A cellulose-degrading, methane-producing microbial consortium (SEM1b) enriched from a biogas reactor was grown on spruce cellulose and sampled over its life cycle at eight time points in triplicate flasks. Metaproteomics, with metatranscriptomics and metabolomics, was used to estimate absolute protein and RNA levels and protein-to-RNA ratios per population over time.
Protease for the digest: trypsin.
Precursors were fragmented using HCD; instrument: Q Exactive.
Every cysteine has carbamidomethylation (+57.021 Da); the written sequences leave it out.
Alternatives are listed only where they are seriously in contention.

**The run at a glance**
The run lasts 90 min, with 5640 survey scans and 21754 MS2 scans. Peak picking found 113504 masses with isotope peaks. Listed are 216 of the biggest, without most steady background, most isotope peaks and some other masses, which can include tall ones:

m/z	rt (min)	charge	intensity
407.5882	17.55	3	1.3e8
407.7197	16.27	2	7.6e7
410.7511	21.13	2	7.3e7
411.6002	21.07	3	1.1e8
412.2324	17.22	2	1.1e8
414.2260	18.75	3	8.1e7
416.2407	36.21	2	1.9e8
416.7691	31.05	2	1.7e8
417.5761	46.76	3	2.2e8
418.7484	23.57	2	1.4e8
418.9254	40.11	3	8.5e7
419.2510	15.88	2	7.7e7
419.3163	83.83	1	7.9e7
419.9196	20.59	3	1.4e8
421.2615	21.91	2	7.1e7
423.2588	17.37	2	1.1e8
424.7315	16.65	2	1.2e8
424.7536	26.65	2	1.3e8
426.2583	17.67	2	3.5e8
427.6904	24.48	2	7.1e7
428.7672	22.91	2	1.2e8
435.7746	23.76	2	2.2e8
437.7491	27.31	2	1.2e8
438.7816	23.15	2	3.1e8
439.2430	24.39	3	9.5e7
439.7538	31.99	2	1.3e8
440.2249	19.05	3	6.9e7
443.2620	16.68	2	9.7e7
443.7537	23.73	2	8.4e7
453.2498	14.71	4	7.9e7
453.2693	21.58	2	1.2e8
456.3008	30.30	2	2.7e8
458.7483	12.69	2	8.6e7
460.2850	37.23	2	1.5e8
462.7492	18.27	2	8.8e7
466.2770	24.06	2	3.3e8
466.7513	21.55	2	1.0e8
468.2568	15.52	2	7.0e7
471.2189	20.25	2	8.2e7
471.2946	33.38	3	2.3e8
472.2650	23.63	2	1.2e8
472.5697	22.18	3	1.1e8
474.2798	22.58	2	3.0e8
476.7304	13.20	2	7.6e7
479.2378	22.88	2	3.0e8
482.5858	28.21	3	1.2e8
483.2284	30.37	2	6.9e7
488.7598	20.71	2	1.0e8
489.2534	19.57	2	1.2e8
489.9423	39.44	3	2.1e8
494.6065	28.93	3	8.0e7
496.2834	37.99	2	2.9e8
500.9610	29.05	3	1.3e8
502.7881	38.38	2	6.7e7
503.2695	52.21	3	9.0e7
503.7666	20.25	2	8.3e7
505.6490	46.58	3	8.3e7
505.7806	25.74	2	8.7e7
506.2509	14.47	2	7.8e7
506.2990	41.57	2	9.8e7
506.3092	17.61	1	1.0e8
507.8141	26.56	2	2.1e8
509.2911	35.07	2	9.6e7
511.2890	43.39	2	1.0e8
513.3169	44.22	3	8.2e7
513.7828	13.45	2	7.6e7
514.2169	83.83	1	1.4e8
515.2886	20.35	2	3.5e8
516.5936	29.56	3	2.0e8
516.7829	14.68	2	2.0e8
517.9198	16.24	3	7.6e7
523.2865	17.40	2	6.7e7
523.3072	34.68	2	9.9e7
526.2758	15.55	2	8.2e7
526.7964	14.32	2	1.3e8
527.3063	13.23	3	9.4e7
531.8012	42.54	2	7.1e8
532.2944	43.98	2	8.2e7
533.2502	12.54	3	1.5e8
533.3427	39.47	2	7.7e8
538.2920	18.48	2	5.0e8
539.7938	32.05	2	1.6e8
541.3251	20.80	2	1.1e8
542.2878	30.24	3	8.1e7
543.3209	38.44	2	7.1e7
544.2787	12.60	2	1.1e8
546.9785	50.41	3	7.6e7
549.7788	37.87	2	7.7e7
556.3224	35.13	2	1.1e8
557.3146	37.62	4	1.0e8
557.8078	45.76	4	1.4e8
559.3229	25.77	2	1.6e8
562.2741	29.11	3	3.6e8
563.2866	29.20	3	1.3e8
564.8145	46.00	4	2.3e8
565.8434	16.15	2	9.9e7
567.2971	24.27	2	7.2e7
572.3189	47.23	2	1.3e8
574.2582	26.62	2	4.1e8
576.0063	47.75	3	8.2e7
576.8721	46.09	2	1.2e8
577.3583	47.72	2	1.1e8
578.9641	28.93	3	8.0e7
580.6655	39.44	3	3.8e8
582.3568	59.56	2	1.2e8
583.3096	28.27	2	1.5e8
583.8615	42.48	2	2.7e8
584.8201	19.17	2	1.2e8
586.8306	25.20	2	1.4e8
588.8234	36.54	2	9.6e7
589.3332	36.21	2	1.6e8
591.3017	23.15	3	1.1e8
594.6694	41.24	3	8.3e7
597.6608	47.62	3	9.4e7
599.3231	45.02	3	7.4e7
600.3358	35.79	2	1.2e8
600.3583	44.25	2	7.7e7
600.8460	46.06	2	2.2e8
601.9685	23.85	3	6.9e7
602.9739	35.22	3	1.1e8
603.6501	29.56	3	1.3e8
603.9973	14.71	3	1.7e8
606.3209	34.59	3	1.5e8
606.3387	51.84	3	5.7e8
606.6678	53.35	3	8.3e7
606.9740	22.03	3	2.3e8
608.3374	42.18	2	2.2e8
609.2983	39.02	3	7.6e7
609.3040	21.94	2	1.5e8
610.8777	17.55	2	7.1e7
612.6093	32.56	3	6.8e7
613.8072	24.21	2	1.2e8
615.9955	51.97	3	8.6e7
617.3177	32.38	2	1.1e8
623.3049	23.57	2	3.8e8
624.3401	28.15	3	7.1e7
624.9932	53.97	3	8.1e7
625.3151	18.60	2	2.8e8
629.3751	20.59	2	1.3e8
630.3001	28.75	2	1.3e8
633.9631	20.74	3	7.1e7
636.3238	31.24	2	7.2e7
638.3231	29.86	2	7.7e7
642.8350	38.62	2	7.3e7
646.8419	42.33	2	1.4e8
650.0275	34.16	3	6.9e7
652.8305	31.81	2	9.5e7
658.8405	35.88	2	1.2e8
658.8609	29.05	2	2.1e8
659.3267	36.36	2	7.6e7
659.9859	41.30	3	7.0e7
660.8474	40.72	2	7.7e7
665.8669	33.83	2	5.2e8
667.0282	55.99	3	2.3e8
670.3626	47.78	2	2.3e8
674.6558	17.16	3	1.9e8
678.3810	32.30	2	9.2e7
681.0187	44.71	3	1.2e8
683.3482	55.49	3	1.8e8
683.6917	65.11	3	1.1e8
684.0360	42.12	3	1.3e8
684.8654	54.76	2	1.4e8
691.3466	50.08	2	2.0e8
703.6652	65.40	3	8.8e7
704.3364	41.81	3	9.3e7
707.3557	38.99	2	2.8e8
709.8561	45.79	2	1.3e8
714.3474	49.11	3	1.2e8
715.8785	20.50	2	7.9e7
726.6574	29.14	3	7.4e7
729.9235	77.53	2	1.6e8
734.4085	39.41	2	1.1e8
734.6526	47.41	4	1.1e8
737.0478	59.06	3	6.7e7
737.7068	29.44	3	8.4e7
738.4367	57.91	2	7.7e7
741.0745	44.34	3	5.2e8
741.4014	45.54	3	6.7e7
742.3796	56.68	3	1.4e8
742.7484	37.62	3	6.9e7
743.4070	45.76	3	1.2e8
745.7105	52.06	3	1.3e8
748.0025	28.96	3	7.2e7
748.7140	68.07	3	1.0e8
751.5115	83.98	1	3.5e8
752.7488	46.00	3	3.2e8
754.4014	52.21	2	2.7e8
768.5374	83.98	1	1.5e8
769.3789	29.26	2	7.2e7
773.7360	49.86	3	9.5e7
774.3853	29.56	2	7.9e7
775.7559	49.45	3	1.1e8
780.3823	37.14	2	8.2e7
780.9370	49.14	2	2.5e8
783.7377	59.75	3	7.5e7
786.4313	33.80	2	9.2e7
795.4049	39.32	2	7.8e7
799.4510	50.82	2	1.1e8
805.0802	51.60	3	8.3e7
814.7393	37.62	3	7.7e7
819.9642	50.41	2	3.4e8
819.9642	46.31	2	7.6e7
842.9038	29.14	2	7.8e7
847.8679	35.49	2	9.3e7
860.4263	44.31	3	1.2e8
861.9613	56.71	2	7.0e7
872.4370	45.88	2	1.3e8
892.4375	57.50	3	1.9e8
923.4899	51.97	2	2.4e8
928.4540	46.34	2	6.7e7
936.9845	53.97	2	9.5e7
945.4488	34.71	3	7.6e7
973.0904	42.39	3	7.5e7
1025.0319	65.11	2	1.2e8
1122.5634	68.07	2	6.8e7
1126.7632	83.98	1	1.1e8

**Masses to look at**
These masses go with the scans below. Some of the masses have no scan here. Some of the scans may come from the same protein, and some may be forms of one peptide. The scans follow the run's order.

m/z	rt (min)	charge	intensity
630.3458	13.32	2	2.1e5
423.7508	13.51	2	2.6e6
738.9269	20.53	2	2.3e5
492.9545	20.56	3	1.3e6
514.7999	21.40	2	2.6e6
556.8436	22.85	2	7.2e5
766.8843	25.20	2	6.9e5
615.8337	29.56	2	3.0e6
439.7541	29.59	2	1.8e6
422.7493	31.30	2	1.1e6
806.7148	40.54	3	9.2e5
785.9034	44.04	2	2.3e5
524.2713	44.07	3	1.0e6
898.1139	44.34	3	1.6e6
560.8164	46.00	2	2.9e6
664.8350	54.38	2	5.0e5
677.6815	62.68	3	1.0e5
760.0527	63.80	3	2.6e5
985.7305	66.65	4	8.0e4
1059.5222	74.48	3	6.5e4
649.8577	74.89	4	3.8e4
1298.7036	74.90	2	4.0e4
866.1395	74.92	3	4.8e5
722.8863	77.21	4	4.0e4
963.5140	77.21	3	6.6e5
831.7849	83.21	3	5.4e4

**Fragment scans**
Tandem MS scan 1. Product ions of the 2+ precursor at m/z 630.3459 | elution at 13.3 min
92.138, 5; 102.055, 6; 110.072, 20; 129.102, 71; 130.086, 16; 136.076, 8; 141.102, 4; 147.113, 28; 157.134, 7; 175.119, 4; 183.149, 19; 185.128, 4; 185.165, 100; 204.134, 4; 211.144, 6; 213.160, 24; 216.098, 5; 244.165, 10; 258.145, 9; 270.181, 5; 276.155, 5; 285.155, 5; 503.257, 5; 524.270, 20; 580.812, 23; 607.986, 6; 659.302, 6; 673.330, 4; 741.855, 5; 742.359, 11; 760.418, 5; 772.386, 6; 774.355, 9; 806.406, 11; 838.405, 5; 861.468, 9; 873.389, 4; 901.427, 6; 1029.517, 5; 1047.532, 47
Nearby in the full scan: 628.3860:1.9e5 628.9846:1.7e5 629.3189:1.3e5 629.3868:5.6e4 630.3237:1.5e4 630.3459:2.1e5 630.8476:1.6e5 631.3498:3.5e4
ID: VIGETNKEIEK [99%]
From: GTP cyclohydrolase 1 type 2 homolog (Cthe_0892, A3DDU7, Acetivibrio thermocellus)
Peak assignments: a2 (185.165), y1-H2O (129.102), y9 (1047.532), y1 (147.113), b2 (213.160), y10++ (580.812), y9++ (524.270), y1-NH3 (130.086), y7 (861.468), y2-H2O (258.145), imm. E (102.055), y6 (760.418), b3 (270.181), internal TN (216.098), y2 (276.155), y9-H2O (1029.517)

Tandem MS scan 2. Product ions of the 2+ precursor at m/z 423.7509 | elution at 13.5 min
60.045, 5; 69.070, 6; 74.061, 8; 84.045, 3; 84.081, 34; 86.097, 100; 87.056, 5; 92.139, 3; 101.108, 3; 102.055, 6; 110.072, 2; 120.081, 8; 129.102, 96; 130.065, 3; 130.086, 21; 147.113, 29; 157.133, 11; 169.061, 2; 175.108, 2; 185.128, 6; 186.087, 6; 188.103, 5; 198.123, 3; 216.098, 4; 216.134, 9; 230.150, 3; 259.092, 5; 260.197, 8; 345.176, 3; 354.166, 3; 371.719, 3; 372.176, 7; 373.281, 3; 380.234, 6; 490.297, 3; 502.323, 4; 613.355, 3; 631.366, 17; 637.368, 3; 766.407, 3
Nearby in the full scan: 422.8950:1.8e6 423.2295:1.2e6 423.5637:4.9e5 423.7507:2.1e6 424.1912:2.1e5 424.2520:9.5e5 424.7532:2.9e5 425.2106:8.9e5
ID: KSEELIK [95%]
From: WYL domain-containing protein (TEPIRE1_0285, F4LTD7, Tepidanaerobacter acetatoxydans)
Peak assignments: imm. L/I (86.097), y1-H2O (129.102), imm. K-NH3 (84.081), y1 (147.113), y1-NH3 (130.086), y5 (631.366), b2 (216.134), y2 (260.197), internal EEL (372.176), imm. E (102.055), imm. S (60.045), internal EE (259.092), y4 (502.323), y3 (373.281), imm. E-H2O (84.045), b2-H2O (198.123), a1 (101.108), y5-H2O (613.355), b3 (345.176), internal EEL-H2O (354.166)

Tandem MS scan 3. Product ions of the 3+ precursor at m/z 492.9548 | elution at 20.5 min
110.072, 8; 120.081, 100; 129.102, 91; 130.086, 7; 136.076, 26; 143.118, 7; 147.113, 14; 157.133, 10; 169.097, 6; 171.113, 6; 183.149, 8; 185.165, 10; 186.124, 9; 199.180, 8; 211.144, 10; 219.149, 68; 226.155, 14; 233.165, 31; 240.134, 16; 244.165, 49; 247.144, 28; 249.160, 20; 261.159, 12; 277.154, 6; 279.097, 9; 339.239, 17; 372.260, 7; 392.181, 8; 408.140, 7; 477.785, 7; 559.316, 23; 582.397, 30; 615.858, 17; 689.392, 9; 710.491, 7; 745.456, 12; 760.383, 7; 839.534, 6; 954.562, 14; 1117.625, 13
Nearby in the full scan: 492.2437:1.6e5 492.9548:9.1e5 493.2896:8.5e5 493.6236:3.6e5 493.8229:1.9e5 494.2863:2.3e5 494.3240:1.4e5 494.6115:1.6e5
ID: VFIYDEKPIKPK [99%]
From: UDP-N-acetylmuramoylalanine--D-glutamate ligase (murD, B5Y8C5, Coprothermobacter proteolyticus)
Peak assignments: imm. F (120.081), y1-H2O (129.102), a2 (219.149), y2 (244.165), internal FI-CO (233.165), y5 (582.397), b2 (247.144), imm. Y (136.076), y9++ (559.316), internal IY-CO (249.160), y10++ (615.858), internal KPI (339.239), y8 (954.562), y2-H2O (226.155), y1 (147.113), y9 (1117.625), internal FI (261.159), internal PI (211.144), y11++ (689.392), internal YD (279.097), internal PI-CO (183.149), internal IYD (392.181), y1-NH3 (130.086), y3 (372.260), internal YDE (408.140), y6 (710.491), y8++ (477.785), y7 (839.534), internal IY (277.154)

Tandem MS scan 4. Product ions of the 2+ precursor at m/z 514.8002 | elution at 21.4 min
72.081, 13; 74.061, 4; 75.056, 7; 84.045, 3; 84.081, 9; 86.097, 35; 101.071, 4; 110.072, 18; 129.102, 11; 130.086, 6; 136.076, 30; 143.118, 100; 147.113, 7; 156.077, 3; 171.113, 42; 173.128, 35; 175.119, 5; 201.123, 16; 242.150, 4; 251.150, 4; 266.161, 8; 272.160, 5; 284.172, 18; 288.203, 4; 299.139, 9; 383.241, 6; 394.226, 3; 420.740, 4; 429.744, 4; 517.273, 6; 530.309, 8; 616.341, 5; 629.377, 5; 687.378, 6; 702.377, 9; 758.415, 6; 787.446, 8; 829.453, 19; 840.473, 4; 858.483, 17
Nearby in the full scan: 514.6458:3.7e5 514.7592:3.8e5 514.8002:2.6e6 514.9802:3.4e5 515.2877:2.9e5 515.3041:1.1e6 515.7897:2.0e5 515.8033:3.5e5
ID: GIAGTVFVHK [99%]
From: phosphoenolpyruvate--glycerone phosphotransferase (dhaK, F4LVR8, Tepidanaerobacter acetatoxydans)
Peak assignments: a2 (143.118), b2 (171.113), imm. L/I (86.097), y2 (284.172), imm. H (110.072), y8 (858.483), imm. V (72.081), y1-H2O (129.102), imm. K-NH3 (84.081), y4 (530.309), y7 (787.446), y2-H2O (266.161), y1 (147.113), y3 (383.241), y1-NH3 (130.086), y5 (629.377), b3 (242.150), y8-H2O (840.473), imm. T (74.061), y8-H2O++ (420.740), y8++ (429.744), y7++ (394.226)
Probably mixed in: TVAAAVAEAAR (2+), giving y1 (175.119), b2 (201.123), b3 (272.160), y5 (517.273), y6 (616.341), y7 (687.378), y8 (758.415), y9 (829.453)

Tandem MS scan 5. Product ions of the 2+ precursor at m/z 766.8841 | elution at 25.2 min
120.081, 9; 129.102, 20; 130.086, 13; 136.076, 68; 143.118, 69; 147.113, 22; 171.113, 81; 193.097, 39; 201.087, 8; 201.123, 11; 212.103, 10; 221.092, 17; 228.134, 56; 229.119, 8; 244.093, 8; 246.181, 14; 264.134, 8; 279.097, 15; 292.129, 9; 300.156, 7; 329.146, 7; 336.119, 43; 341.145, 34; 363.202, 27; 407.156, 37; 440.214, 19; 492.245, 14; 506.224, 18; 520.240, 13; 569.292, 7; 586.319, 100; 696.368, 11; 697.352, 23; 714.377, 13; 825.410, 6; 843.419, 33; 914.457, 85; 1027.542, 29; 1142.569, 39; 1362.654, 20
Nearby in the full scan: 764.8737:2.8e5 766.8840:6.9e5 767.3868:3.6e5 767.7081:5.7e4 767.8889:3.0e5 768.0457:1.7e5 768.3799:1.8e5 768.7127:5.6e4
ID: VAGYDIAEQPNEVK [99%]
From: ABC transporter related protein (Cthe_2706, A3DIX6, Acetivibrio thermocellus)
Peak assignments: y5 (586.319), y8 (914.457), b2 (171.113), a2 (143.118), imm. Y (136.076), b3 (228.134), internal GYD (336.119), y10 (1142.569), internal GY-CO (193.097), internal AGYD (407.156), internal PNE (341.145), y7 (843.419), y9 (1027.542), y6-NH3 (697.352), y1 (147.113), y12 (1362.654), y1-H2O (129.102), internal PNEV (440.214), b5 (506.224), internal GY (221.092), internal YD (279.097), y2 (246.181), y6 (714.377), y1-NH3 (130.086), internal DI-CO (201.123), y6-H2O (696.368), internal PN (212.103), internal AGY (292.129), internal NE (244.093), internal AE (201.087), internal DI (229.119), internal AEQ (329.146), y5-NH3 (569.292), internal DIA (300.156), y7-H2O (825.410)

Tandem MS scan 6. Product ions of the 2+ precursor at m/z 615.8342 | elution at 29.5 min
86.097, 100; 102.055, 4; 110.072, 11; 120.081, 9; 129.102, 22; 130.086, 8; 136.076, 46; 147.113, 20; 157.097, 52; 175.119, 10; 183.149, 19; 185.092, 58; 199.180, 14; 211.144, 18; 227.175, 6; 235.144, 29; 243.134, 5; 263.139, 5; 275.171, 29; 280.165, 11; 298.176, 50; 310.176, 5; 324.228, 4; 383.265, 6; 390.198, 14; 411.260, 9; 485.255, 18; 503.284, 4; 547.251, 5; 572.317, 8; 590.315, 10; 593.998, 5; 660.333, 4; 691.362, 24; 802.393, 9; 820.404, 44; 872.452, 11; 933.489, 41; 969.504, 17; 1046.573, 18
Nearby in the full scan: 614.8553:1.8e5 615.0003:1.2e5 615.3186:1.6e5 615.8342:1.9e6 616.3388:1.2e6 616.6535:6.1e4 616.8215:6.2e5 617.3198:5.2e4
ID: SPLLETSIDGAK [99%]
From: Cell division protein FtsZ (ftsZ, F4LT24, Tepidanaerobacter acetatoxydans)
Peak assignments: imm. L/I (86.097), b2 (185.092), a2 (157.097), b3 (298.176), y8 (820.404), y9 (933.489), y3 (275.171), y7 (691.362), y1-H2O (129.102), y1 (147.113), internal PL-CO (183.149), internal PL (211.144), y10 (1046.573), internal LL-CO (199.180), y4 (390.198), b3-H2O (280.165), y6 (590.315), y8-H2O (802.393), b4 (411.260), y1-NH3 (130.086), y11++ (572.317), a4 (383.265), internal LL (227.175), internal LE (243.134), internal PLL (324.228), y5 (503.284), imm. E (102.055)

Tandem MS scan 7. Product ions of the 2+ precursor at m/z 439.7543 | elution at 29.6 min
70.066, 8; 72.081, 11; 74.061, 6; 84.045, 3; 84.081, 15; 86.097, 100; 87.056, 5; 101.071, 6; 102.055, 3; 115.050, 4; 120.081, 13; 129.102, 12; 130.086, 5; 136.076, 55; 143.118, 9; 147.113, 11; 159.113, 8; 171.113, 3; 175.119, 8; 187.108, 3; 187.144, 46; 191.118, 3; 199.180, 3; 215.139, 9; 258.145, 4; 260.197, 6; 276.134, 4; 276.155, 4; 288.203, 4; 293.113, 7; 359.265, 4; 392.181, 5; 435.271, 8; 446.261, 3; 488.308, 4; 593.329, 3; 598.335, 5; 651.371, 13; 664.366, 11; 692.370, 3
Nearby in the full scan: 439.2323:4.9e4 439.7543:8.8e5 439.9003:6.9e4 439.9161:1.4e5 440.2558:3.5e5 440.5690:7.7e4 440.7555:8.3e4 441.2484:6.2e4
ID: TLAFGIEK [99%]
From: UDP-N-acetylmuramoylalanine--D-glutamate ligase (murD, B5Y8C5, Coprothermobacter proteolyticus)
Peak assignments: imm. L/I (86.097), a2 (187.144), imm. K-NH3 (84.081), imm. F (120.081), y1-H2O (129.102), y1 (147.113), y6 (664.366), b2 (215.139), internal GI-CO (143.118), a1 (74.061), y1-NH3 (130.086), y2 (276.155), internal AFG (276.134), y2-H2O (258.145), y4 (446.261), imm. E-H2O (84.045), y5 (593.329), imm. E (102.055), internal GI (171.113)

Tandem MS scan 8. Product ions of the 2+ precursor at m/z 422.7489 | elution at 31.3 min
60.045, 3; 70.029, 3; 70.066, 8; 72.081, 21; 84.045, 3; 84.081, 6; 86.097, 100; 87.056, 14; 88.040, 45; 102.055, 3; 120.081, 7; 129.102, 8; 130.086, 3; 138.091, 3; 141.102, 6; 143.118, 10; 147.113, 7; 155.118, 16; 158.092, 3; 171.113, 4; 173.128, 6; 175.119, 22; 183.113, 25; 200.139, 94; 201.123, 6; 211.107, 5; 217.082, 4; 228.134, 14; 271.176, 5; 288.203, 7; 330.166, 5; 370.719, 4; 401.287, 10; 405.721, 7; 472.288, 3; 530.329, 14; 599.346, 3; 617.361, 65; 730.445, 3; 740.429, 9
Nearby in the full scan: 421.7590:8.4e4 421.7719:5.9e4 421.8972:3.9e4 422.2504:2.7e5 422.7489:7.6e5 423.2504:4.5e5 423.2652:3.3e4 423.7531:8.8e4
ID: NLSELLR [99%]
From: AAA domain-containing protein (Cthe_3191, A3DKA7, Acetivibrio thermocellus)
Peak assignments: imm. L/I (86.097), a2 (200.139), y5 (617.361), internal LS-H2O (183.113), y1 (175.119), y4 (530.329), b2 (228.134), a1 (87.056), y3 (401.287), y2 (288.203), internal LS-CO (173.128), internal LS (201.123), b2-NH3 (211.107), y2-NH3 (271.176), internal LSE (330.166), internal SE (217.082), y5-H2O (599.346), y6 (730.445), imm. E (102.055), imm. E-H2O (84.045), y1-NH3 (158.092), imm. S (60.045)

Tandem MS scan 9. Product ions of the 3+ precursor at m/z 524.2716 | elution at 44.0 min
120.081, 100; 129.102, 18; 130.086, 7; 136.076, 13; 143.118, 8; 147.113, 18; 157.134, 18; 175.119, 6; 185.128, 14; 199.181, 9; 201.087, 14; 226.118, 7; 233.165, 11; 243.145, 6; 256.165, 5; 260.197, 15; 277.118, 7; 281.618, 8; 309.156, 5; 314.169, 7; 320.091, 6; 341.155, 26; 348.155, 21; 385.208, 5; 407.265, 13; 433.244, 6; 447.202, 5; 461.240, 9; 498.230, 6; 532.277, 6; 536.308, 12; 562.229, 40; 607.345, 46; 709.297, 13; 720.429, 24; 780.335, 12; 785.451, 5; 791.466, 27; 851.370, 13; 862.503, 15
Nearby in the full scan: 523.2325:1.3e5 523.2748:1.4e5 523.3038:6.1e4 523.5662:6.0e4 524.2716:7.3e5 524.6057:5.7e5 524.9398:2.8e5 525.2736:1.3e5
ID: NKGM(+15.99)DFAALAEFIK [99%]
From: UDP-N-acetylmuramoylalanine--D-glutamate ligase (murD, B5Y8C5, Coprothermobacter proteolyticus)
Peak assignments: imm. F (120.081), y5 (607.345), b5 (562.229), y7 (791.466), y6 (720.429), internal AEF (348.155), y1-H2O (129.102), y1 (147.113), internal AL-CO (157.134), y2 (260.197), y8 (862.503), internal AL (185.128), internal AE (201.087), y3 (407.265), b6 (709.297), b8 (851.370), b7 (780.335), y4 (536.308), internal LAEF (461.240), b5++ (281.618), internal LAE (314.169), internal EF (277.118), b2-NH3 (226.118), y1-NH3 (130.086), b2 (243.145), internal GM(+15.99)D (320.091), b5-CH4SO (498.230), internal ALAE (385.208), internal AAL (256.165), b4 (447.202)

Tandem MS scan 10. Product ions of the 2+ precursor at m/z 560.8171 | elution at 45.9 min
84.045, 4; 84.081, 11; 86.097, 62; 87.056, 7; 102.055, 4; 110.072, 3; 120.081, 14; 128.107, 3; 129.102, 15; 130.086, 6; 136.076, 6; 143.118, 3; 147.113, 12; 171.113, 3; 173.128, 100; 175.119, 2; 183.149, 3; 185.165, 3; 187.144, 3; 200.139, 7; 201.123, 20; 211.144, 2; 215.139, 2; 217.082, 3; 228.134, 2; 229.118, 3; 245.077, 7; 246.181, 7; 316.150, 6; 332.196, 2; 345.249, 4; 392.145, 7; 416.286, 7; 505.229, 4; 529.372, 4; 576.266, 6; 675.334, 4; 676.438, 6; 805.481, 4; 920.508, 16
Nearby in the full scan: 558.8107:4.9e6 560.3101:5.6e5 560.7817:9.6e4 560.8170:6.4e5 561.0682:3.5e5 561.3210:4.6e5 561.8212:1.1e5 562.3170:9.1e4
ID: SLDEFIAVVK [99%]
From: GTP cyclohydrolase 1 type 2 homolog (Cthe_0892, A3DDU7, Acetivibrio thermocellus)
Peak assignments: a2 (173.128), imm. L/I (86.097), b2 (201.123), y8 (920.508), y1-H2O (129.102), imm. F (120.081), y1 (147.113), imm. K-NH3 (84.081), y4 (416.286), internal DEF (392.145), internal DE (245.077), y2 (246.181), y6 (676.438), y1-NH3 (130.086), b3 (316.150), y3 (345.249), internal LDEF (505.229), y5 (529.372), imm. E-H2O (84.045), imm. E (102.055), y7 (805.481), internal AV-CO (143.118), internal LD (229.118), internal DE-CO (217.082), internal AV (171.113), internal FIA (332.196)

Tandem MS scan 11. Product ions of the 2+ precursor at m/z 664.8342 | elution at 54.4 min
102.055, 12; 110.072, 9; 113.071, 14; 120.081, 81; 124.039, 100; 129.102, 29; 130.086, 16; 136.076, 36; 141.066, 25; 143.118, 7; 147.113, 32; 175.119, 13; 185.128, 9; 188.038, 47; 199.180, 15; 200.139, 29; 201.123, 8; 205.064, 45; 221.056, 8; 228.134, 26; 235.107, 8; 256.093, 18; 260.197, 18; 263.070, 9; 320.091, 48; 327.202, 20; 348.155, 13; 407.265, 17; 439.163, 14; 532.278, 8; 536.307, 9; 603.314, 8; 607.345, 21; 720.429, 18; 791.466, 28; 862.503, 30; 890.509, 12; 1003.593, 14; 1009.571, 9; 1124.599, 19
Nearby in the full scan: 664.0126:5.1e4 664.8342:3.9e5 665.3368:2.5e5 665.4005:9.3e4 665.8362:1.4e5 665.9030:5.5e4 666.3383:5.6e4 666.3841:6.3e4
Compared with scan 9, this peptide measures about 242.14 Da lighter. Recurring here: that scan's y1, y2, y3, y4, y5, y6, y7 and y8. Moved by the same mass: that scan's b4 to 205.064 (b2 here), b5 to 320.091 (b3 here).
ID: GM(+15.99)DFAALAEFIK [99%]
From: UDP-N-acetylmuramoylalanine--D-glutamate ligase (murD, B5Y8C5, Coprothermobacter proteolyticus)
Peak assignments: imm. F (120.081), b3 (320.091), b2 (205.064), y1 (147.113), y8 (862.503), y1-H2O (129.102), y7 (791.466), b2-CH4SO (141.066), y5 (607.345), internal AALA (327.202), y10 (1124.599), b3-CH4SO (256.093), y2 (260.197), y6 (720.429), y3 (407.265), y1-NH3 (130.086), internal AEF (348.155), imm. E (102.055), internal AL (185.128), y4 (536.307), internal M(+15.99)D (263.070), y9 (1009.571)

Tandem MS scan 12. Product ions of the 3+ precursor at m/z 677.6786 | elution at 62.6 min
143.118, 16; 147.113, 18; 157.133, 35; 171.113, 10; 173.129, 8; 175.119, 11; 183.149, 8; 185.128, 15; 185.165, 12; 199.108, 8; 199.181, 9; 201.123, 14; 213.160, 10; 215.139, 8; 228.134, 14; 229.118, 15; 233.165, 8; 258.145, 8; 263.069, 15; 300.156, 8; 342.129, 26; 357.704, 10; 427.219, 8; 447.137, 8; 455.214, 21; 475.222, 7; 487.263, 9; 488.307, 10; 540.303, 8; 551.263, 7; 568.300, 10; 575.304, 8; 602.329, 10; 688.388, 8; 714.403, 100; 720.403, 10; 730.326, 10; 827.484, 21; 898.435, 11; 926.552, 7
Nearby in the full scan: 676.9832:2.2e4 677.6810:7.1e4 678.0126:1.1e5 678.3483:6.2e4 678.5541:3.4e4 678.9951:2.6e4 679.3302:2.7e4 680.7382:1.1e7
ID: ALDSDEVLDM(+15.99)VIPEDLLK [90%]
From: ATP-dependent Clp protease ATP-binding subunit ClpX (clpX, B5Y8Q7, Coprothermobacter proteolyticus)
Peak assignments: y6 (714.403), a2 (157.133), internal PED (342.129), internal IPED (455.214), y7 (827.484), y1 (147.113), b2 (185.128), internal DM(+15.99) (263.069), internal LD (229.118), internal LD-CO (201.123), internal VL-CO (185.165), b7 (730.326), y4 (488.307), internal PEDLL (568.300), y6++ (357.704), internal VL (213.160), b3 (300.156), internal DSDE (447.137), y8 (926.552), internal VLDM(+15.99) (475.222)

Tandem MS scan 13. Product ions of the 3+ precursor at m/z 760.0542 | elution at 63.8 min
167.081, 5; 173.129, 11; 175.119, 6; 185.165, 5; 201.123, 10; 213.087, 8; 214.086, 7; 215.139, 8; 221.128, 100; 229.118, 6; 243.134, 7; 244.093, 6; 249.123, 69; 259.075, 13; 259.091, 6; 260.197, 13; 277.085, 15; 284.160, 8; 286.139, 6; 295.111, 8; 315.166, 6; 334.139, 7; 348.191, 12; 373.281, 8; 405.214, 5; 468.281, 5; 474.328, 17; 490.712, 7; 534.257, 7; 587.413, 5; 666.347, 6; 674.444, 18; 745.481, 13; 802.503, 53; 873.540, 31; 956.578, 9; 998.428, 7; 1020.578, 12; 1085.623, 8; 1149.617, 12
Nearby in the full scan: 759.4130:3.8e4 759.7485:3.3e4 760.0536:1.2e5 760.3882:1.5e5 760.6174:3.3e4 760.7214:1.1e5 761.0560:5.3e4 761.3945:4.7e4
ID: TFVGEFM(+15.99)TSIEM(+15.99)AGASITLLK [99%]
From: phosphoenolpyruvate--glycerone phosphotransferase (dhaK, F4LVR8, Tepidanaerobacter acetatoxydans)
Peak assignments: a2 (221.128), b2 (249.123), y8 (802.503), y9 (873.540), y6 (674.444), y4 (474.328), internal EM(+15.99) (277.085), y2 (260.197), internal EM(+15.99)-H2O (259.075), y7 (745.481), y10 (1020.578), y11 (1149.617), b3 (348.191), internal SI-CO (173.129), internal SI (201.123), y10-CH4SO (956.578), internal IT (215.139), y11-CH4SO (1085.623), y3 (373.281), internal FM(+15.99) (295.111), internal GEF (334.139), b9-H2O (998.428), internal IE (243.134), b5 (534.257), internal VGE (286.139), y5 (587.413), b4 (405.214)

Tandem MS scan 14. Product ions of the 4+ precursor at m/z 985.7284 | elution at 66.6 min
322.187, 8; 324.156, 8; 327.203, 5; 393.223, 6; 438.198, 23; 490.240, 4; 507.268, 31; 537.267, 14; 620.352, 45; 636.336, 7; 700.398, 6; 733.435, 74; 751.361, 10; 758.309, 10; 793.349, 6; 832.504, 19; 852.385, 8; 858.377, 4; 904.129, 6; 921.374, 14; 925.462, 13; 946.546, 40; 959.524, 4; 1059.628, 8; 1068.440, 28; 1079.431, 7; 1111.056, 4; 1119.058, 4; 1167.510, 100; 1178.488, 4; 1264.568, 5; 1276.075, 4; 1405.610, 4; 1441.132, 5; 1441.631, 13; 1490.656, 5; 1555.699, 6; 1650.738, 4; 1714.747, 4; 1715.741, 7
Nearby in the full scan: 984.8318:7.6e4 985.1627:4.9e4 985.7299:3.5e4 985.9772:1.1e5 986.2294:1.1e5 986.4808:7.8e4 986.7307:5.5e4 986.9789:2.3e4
ID: DADYGVHYFVPPENVVDLKEM(+15.99)DSDEINVLINAFR [90%]
From: AAA domain-containing protein (Cthe_3191, A3DKA7, Acetivibrio thermocellus)
Peak assignments: b10 (1167.510), y6 (733.435), y5 (620.352), y8 (946.546), y4 (507.268), b9 (1068.440), internal PPEN (438.198), y7 (832.504), internal PPENV (537.267), b8 (921.374), b25++ 13C (1441.631), b7 (758.309), y9 (1059.628), y2 (322.187), b15++ (852.385), internal PPE (324.156), internal PPENVV (636.336), y3 (393.223), internal INV (327.203), b25++ (1441.132), b13 (1490.656), b11 (1264.568), y4-NH3 (490.240), y19++ (1119.058)

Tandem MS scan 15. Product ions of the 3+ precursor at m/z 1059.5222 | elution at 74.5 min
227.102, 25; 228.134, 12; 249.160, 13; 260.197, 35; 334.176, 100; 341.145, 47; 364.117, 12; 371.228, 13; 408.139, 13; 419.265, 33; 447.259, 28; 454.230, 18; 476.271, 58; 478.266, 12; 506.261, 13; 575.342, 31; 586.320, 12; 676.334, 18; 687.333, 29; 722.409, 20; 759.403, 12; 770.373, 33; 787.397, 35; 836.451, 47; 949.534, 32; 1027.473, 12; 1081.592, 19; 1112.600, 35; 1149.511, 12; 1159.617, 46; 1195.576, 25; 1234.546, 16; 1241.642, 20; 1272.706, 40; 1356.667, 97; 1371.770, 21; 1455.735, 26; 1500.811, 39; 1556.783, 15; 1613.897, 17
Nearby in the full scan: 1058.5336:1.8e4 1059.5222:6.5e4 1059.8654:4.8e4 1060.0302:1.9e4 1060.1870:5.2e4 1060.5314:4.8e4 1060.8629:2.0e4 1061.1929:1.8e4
ID: IGYLPENPPLYTDM(+15.99)TVDEYLNFVSELK [99%]
From: ABC transporter related protein (Cthe_2706, A3DIX6, Acetivibrio thermocellus)
Peak assignments: b3 (334.176), y11 (1356.667), y4 (476.271), internal PEN (341.145), y7 (836.451), y2 (260.197), y9 (1112.600), b7 (787.397), a4 (419.265), b7-NH3 (770.373), y8 (949.534), y5 (575.342), internal PPLYTD (687.333), b4 (447.259), y12 (1455.735), internal PE (227.102), y20++ (1195.576), y10 (1241.642), y6 (722.409), internal LPEN (454.230), y13 (1556.783), internal DEY (408.139), y3-H2O (371.228), internal LN (228.134), internal TDM(+15.99) (364.117), a7 (759.403)

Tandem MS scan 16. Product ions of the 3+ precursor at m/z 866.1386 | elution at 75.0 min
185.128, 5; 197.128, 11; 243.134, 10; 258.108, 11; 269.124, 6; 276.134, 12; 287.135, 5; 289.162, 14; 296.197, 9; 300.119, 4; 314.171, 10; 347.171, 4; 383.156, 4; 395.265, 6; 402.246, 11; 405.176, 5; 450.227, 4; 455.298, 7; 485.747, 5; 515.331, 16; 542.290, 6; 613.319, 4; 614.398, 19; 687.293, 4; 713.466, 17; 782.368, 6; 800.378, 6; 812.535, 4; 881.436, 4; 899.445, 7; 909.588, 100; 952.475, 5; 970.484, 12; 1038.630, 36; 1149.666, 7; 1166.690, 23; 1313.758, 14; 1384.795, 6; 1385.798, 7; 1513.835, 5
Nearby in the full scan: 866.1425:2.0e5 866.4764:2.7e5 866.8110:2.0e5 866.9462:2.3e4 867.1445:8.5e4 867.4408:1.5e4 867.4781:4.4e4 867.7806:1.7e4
ID: ATNPDSTIVALEAFQEPVVVILGGR [99%]
From: UDP-N-acetylmuramoylalanine--D-glutamate ligase (murD, B5Y8C5, Coprothermobacter proteolyticus)
Peak assignments: y9 (909.588), y10 (1038.630), y11 (1166.690), y6 (614.398), y7 (713.466), y5 (515.331), y12 (1313.758), y3 (289.162), internal FQ (276.134), b10 (970.484), internal PV (197.128), internal QE (258.108), y4 (402.246), internal ALE (314.171), internal LE (243.134), internal PVV (296.197), b9 (899.445), y11-NH3 (1149.666), y9++ (455.298), y13 13C (1385.798), b3-H2O (269.124), b8-H2O (782.368), internal PVVV (395.265), y13 (1384.795), b8 (800.378), b3 (287.135), internal AL (185.128), internal FQE (405.176), b10-H2O (952.475), y14 (1513.835), y8 (812.535), b9-H2O (881.436), internal PDSTIV (613.319), internal PDS (300.119), internal AFQ (347.171), b7 (687.293)

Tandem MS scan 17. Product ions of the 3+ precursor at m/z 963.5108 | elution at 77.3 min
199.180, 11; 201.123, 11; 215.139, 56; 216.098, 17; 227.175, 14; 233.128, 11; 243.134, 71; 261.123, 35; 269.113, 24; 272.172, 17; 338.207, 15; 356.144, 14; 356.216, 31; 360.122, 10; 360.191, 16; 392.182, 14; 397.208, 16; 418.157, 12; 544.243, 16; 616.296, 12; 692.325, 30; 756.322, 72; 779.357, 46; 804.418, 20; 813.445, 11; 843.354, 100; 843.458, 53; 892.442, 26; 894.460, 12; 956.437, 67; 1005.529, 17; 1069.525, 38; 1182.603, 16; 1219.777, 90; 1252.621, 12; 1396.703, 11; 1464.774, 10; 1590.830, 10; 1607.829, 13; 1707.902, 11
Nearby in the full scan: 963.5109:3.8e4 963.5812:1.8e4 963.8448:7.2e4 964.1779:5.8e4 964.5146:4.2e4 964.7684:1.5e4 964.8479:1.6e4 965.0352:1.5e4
ID: ELLYDFLSGLNKVDVLLISPDM(+15.99)YSK [99%]
From: AAA domain-containing protein (Cthe_3191, A3DKA7, Acetivibrio thermocellus)
Peak assignments: y7 (843.354), y6 (756.322), b2 (243.134), y8 (956.437), a2 (215.139), y7-CH4SO (779.357), y9 (1069.525), b3 (356.216), y6-CH4SO (692.325), y8-CH4SO (892.442), b14++ (804.418), y9-CH4SO (1005.529), y3 (397.208), y4 (544.243), y10 (1182.603), b3-H2O (338.207), internal LL (227.175), internal LYD (392.182), b14 (1607.829), b5-H2O (616.296), b7 (894.460), internal LS (201.123), internal LL-CO (199.180), y12 (1396.703), internal PDM(+15.99) (360.122)

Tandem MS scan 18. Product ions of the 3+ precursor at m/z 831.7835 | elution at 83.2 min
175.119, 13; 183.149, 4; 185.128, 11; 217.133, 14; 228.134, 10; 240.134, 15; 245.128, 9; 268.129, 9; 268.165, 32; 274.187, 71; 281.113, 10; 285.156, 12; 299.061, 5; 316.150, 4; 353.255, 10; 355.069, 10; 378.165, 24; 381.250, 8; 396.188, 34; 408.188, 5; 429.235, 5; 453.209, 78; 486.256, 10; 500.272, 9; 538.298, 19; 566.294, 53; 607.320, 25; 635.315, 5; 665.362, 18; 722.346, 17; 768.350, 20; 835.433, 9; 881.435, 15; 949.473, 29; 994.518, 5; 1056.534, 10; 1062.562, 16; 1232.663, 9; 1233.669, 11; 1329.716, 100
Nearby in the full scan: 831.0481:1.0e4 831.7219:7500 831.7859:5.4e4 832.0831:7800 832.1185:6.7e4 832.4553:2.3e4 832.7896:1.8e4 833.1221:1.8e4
ID: (-17.03)-QGVQGISDLIAVPGLINLDFADVR [99%]
From: Cell division protein FtsZ (ftsZ, F4LT24, Tepidanaerobacter acetatoxydans)
Peak assignments: y12 (1329.716), b5 (453.209), y2 (274.187), b6 (566.294), b4 (396.188), internal AVP (268.165), y8 (949.473), y5 (607.320), b8 (768.350), a6 (538.298), y12++ (665.362), y6 (722.346), y9 (1062.562), a3 (240.134), b9 (881.435), y1 (175.119), internal GVQ (285.156), y11 13C (1233.669), internal IA (185.128), internal VQ (228.134), y11 (1232.663), b3 (268.129), y7 (835.433), internal IAVP (381.250), internal ISDL (429.235), b10 (994.518), b7-H2O (635.315), internal ISD (316.150)

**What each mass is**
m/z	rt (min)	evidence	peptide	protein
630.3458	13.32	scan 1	VIGETNKEIEK	GTP cyclohydrolase 1 type 2 homolog (A3DDU7)
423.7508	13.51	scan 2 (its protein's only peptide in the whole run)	KSEELIK	WYL domain-containing protein (F4LTD7) (rests on one peptide)
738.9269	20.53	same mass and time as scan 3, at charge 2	VFIYDEKPIKPK	murD
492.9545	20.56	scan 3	VFIYDEKPIKPK	murD
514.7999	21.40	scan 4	GIAGTVFVHK	dhaK
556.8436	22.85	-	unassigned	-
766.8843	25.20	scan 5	VAGYDIAEQPNEVK	ABC transporter related protein (A3DIX6)
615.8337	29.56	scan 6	SPLLETSIDGAK	ftsZ
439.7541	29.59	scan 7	TLAFGIEK	murD
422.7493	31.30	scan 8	NLSELLR	AAA domain-containing protein (A3DKA7)
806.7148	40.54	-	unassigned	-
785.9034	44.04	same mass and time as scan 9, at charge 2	NKGM(+15.99)DFAALAEFIK	murD
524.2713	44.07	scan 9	NKGM(+15.99)DFAALAEFIK	murD
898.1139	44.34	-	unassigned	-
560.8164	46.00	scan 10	SLDEFIAVVK	GTP cyclohydrolase 1 type 2 homolog (A3DDU7)
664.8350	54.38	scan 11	GM(+15.99)DFAALAEFIK	murD
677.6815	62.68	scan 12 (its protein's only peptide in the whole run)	ALDSDEVLDM(+15.99)VIPEDLLK	clpX (rests on one peptide)
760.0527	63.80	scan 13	TFVGEFM(+15.99)TSIEM(+15.99)AGASITLLK	dhaK
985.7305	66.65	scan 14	DADYGVHYFVPPENVVDLKEM(+15.99)DSDEINVLINAFR	AAA domain-containing protein (A3DKA7)
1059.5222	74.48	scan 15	IGYLPENPPLYTDM(+15.99)TVDEYLNFVSELK	ABC transporter related protein (A3DIX6)
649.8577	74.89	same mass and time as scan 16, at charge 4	ATNPDSTIVALEAFQEPVVVILGGR	murD
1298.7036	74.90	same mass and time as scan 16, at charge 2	ATNPDSTIVALEAFQEPVVVILGGR	murD
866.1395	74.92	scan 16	ATNPDSTIVALEAFQEPVVVILGGR	murD
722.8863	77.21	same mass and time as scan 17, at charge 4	ELLYDFLSGLNKVDVLLISPDM(+15.99)YSK	AAA domain-containing protein (A3DKA7)
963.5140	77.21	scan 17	ELLYDFLSGLNKVDVLLISPDM(+15.99)YSK	AAA domain-containing protein (A3DKA7)
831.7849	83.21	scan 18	(-17.03)-QGVQGISDLIAVPGLINLDFADVR	ftsZ

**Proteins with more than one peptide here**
- Scans 1 and 10: 2 peptides of GTP cyclohydrolase 1 type 2 homolog (Cthe_0892, A3DDU7, Acetivibrio thermocellus). These scans cover residues 254-263 and 273-283 of its 368 residues.
- Scans 3, 7, 9, 11 and 16: 5 peptides of UDP-N-acetylmuramoylalanine--D-glutamate ligase (murD, B5Y8C5, Coprothermobacter proteolyticus). These scans cover residues 40-51, 232-239 and 321-359 of its 441 residues.
- Scans 4 and 13: 2 peptides of phosphoenolpyruvate--glycerone phosphotransferase (dhaK, F4LVR8, Tepidanaerobacter acetatoxydans). These scans cover residues 150-159 and 291-311 of its 332 residues.
- Scans 5 and 15: 2 peptides of ABC transporter related protein (Cthe_2706, A3DIX6, Acetivibrio thermocellus). These scans cover residues 60-73 and 76-102 of its 369 residues.
- Scans 6 and 18: 2 peptides of Cell division protein FtsZ (ftsZ, F4LT24, Tepidanaerobacter acetatoxydans). These scans cover residues 192-215 and 247-258 of its 350 residues.
- Scans 8, 14 and 17: 3 peptides of AAA domain-containing protein (Cthe_3191, A3DKA7, Acetivibrio thermocellus). These scans cover residues 40-64, 217-223 and 242-275 of its 406 residues.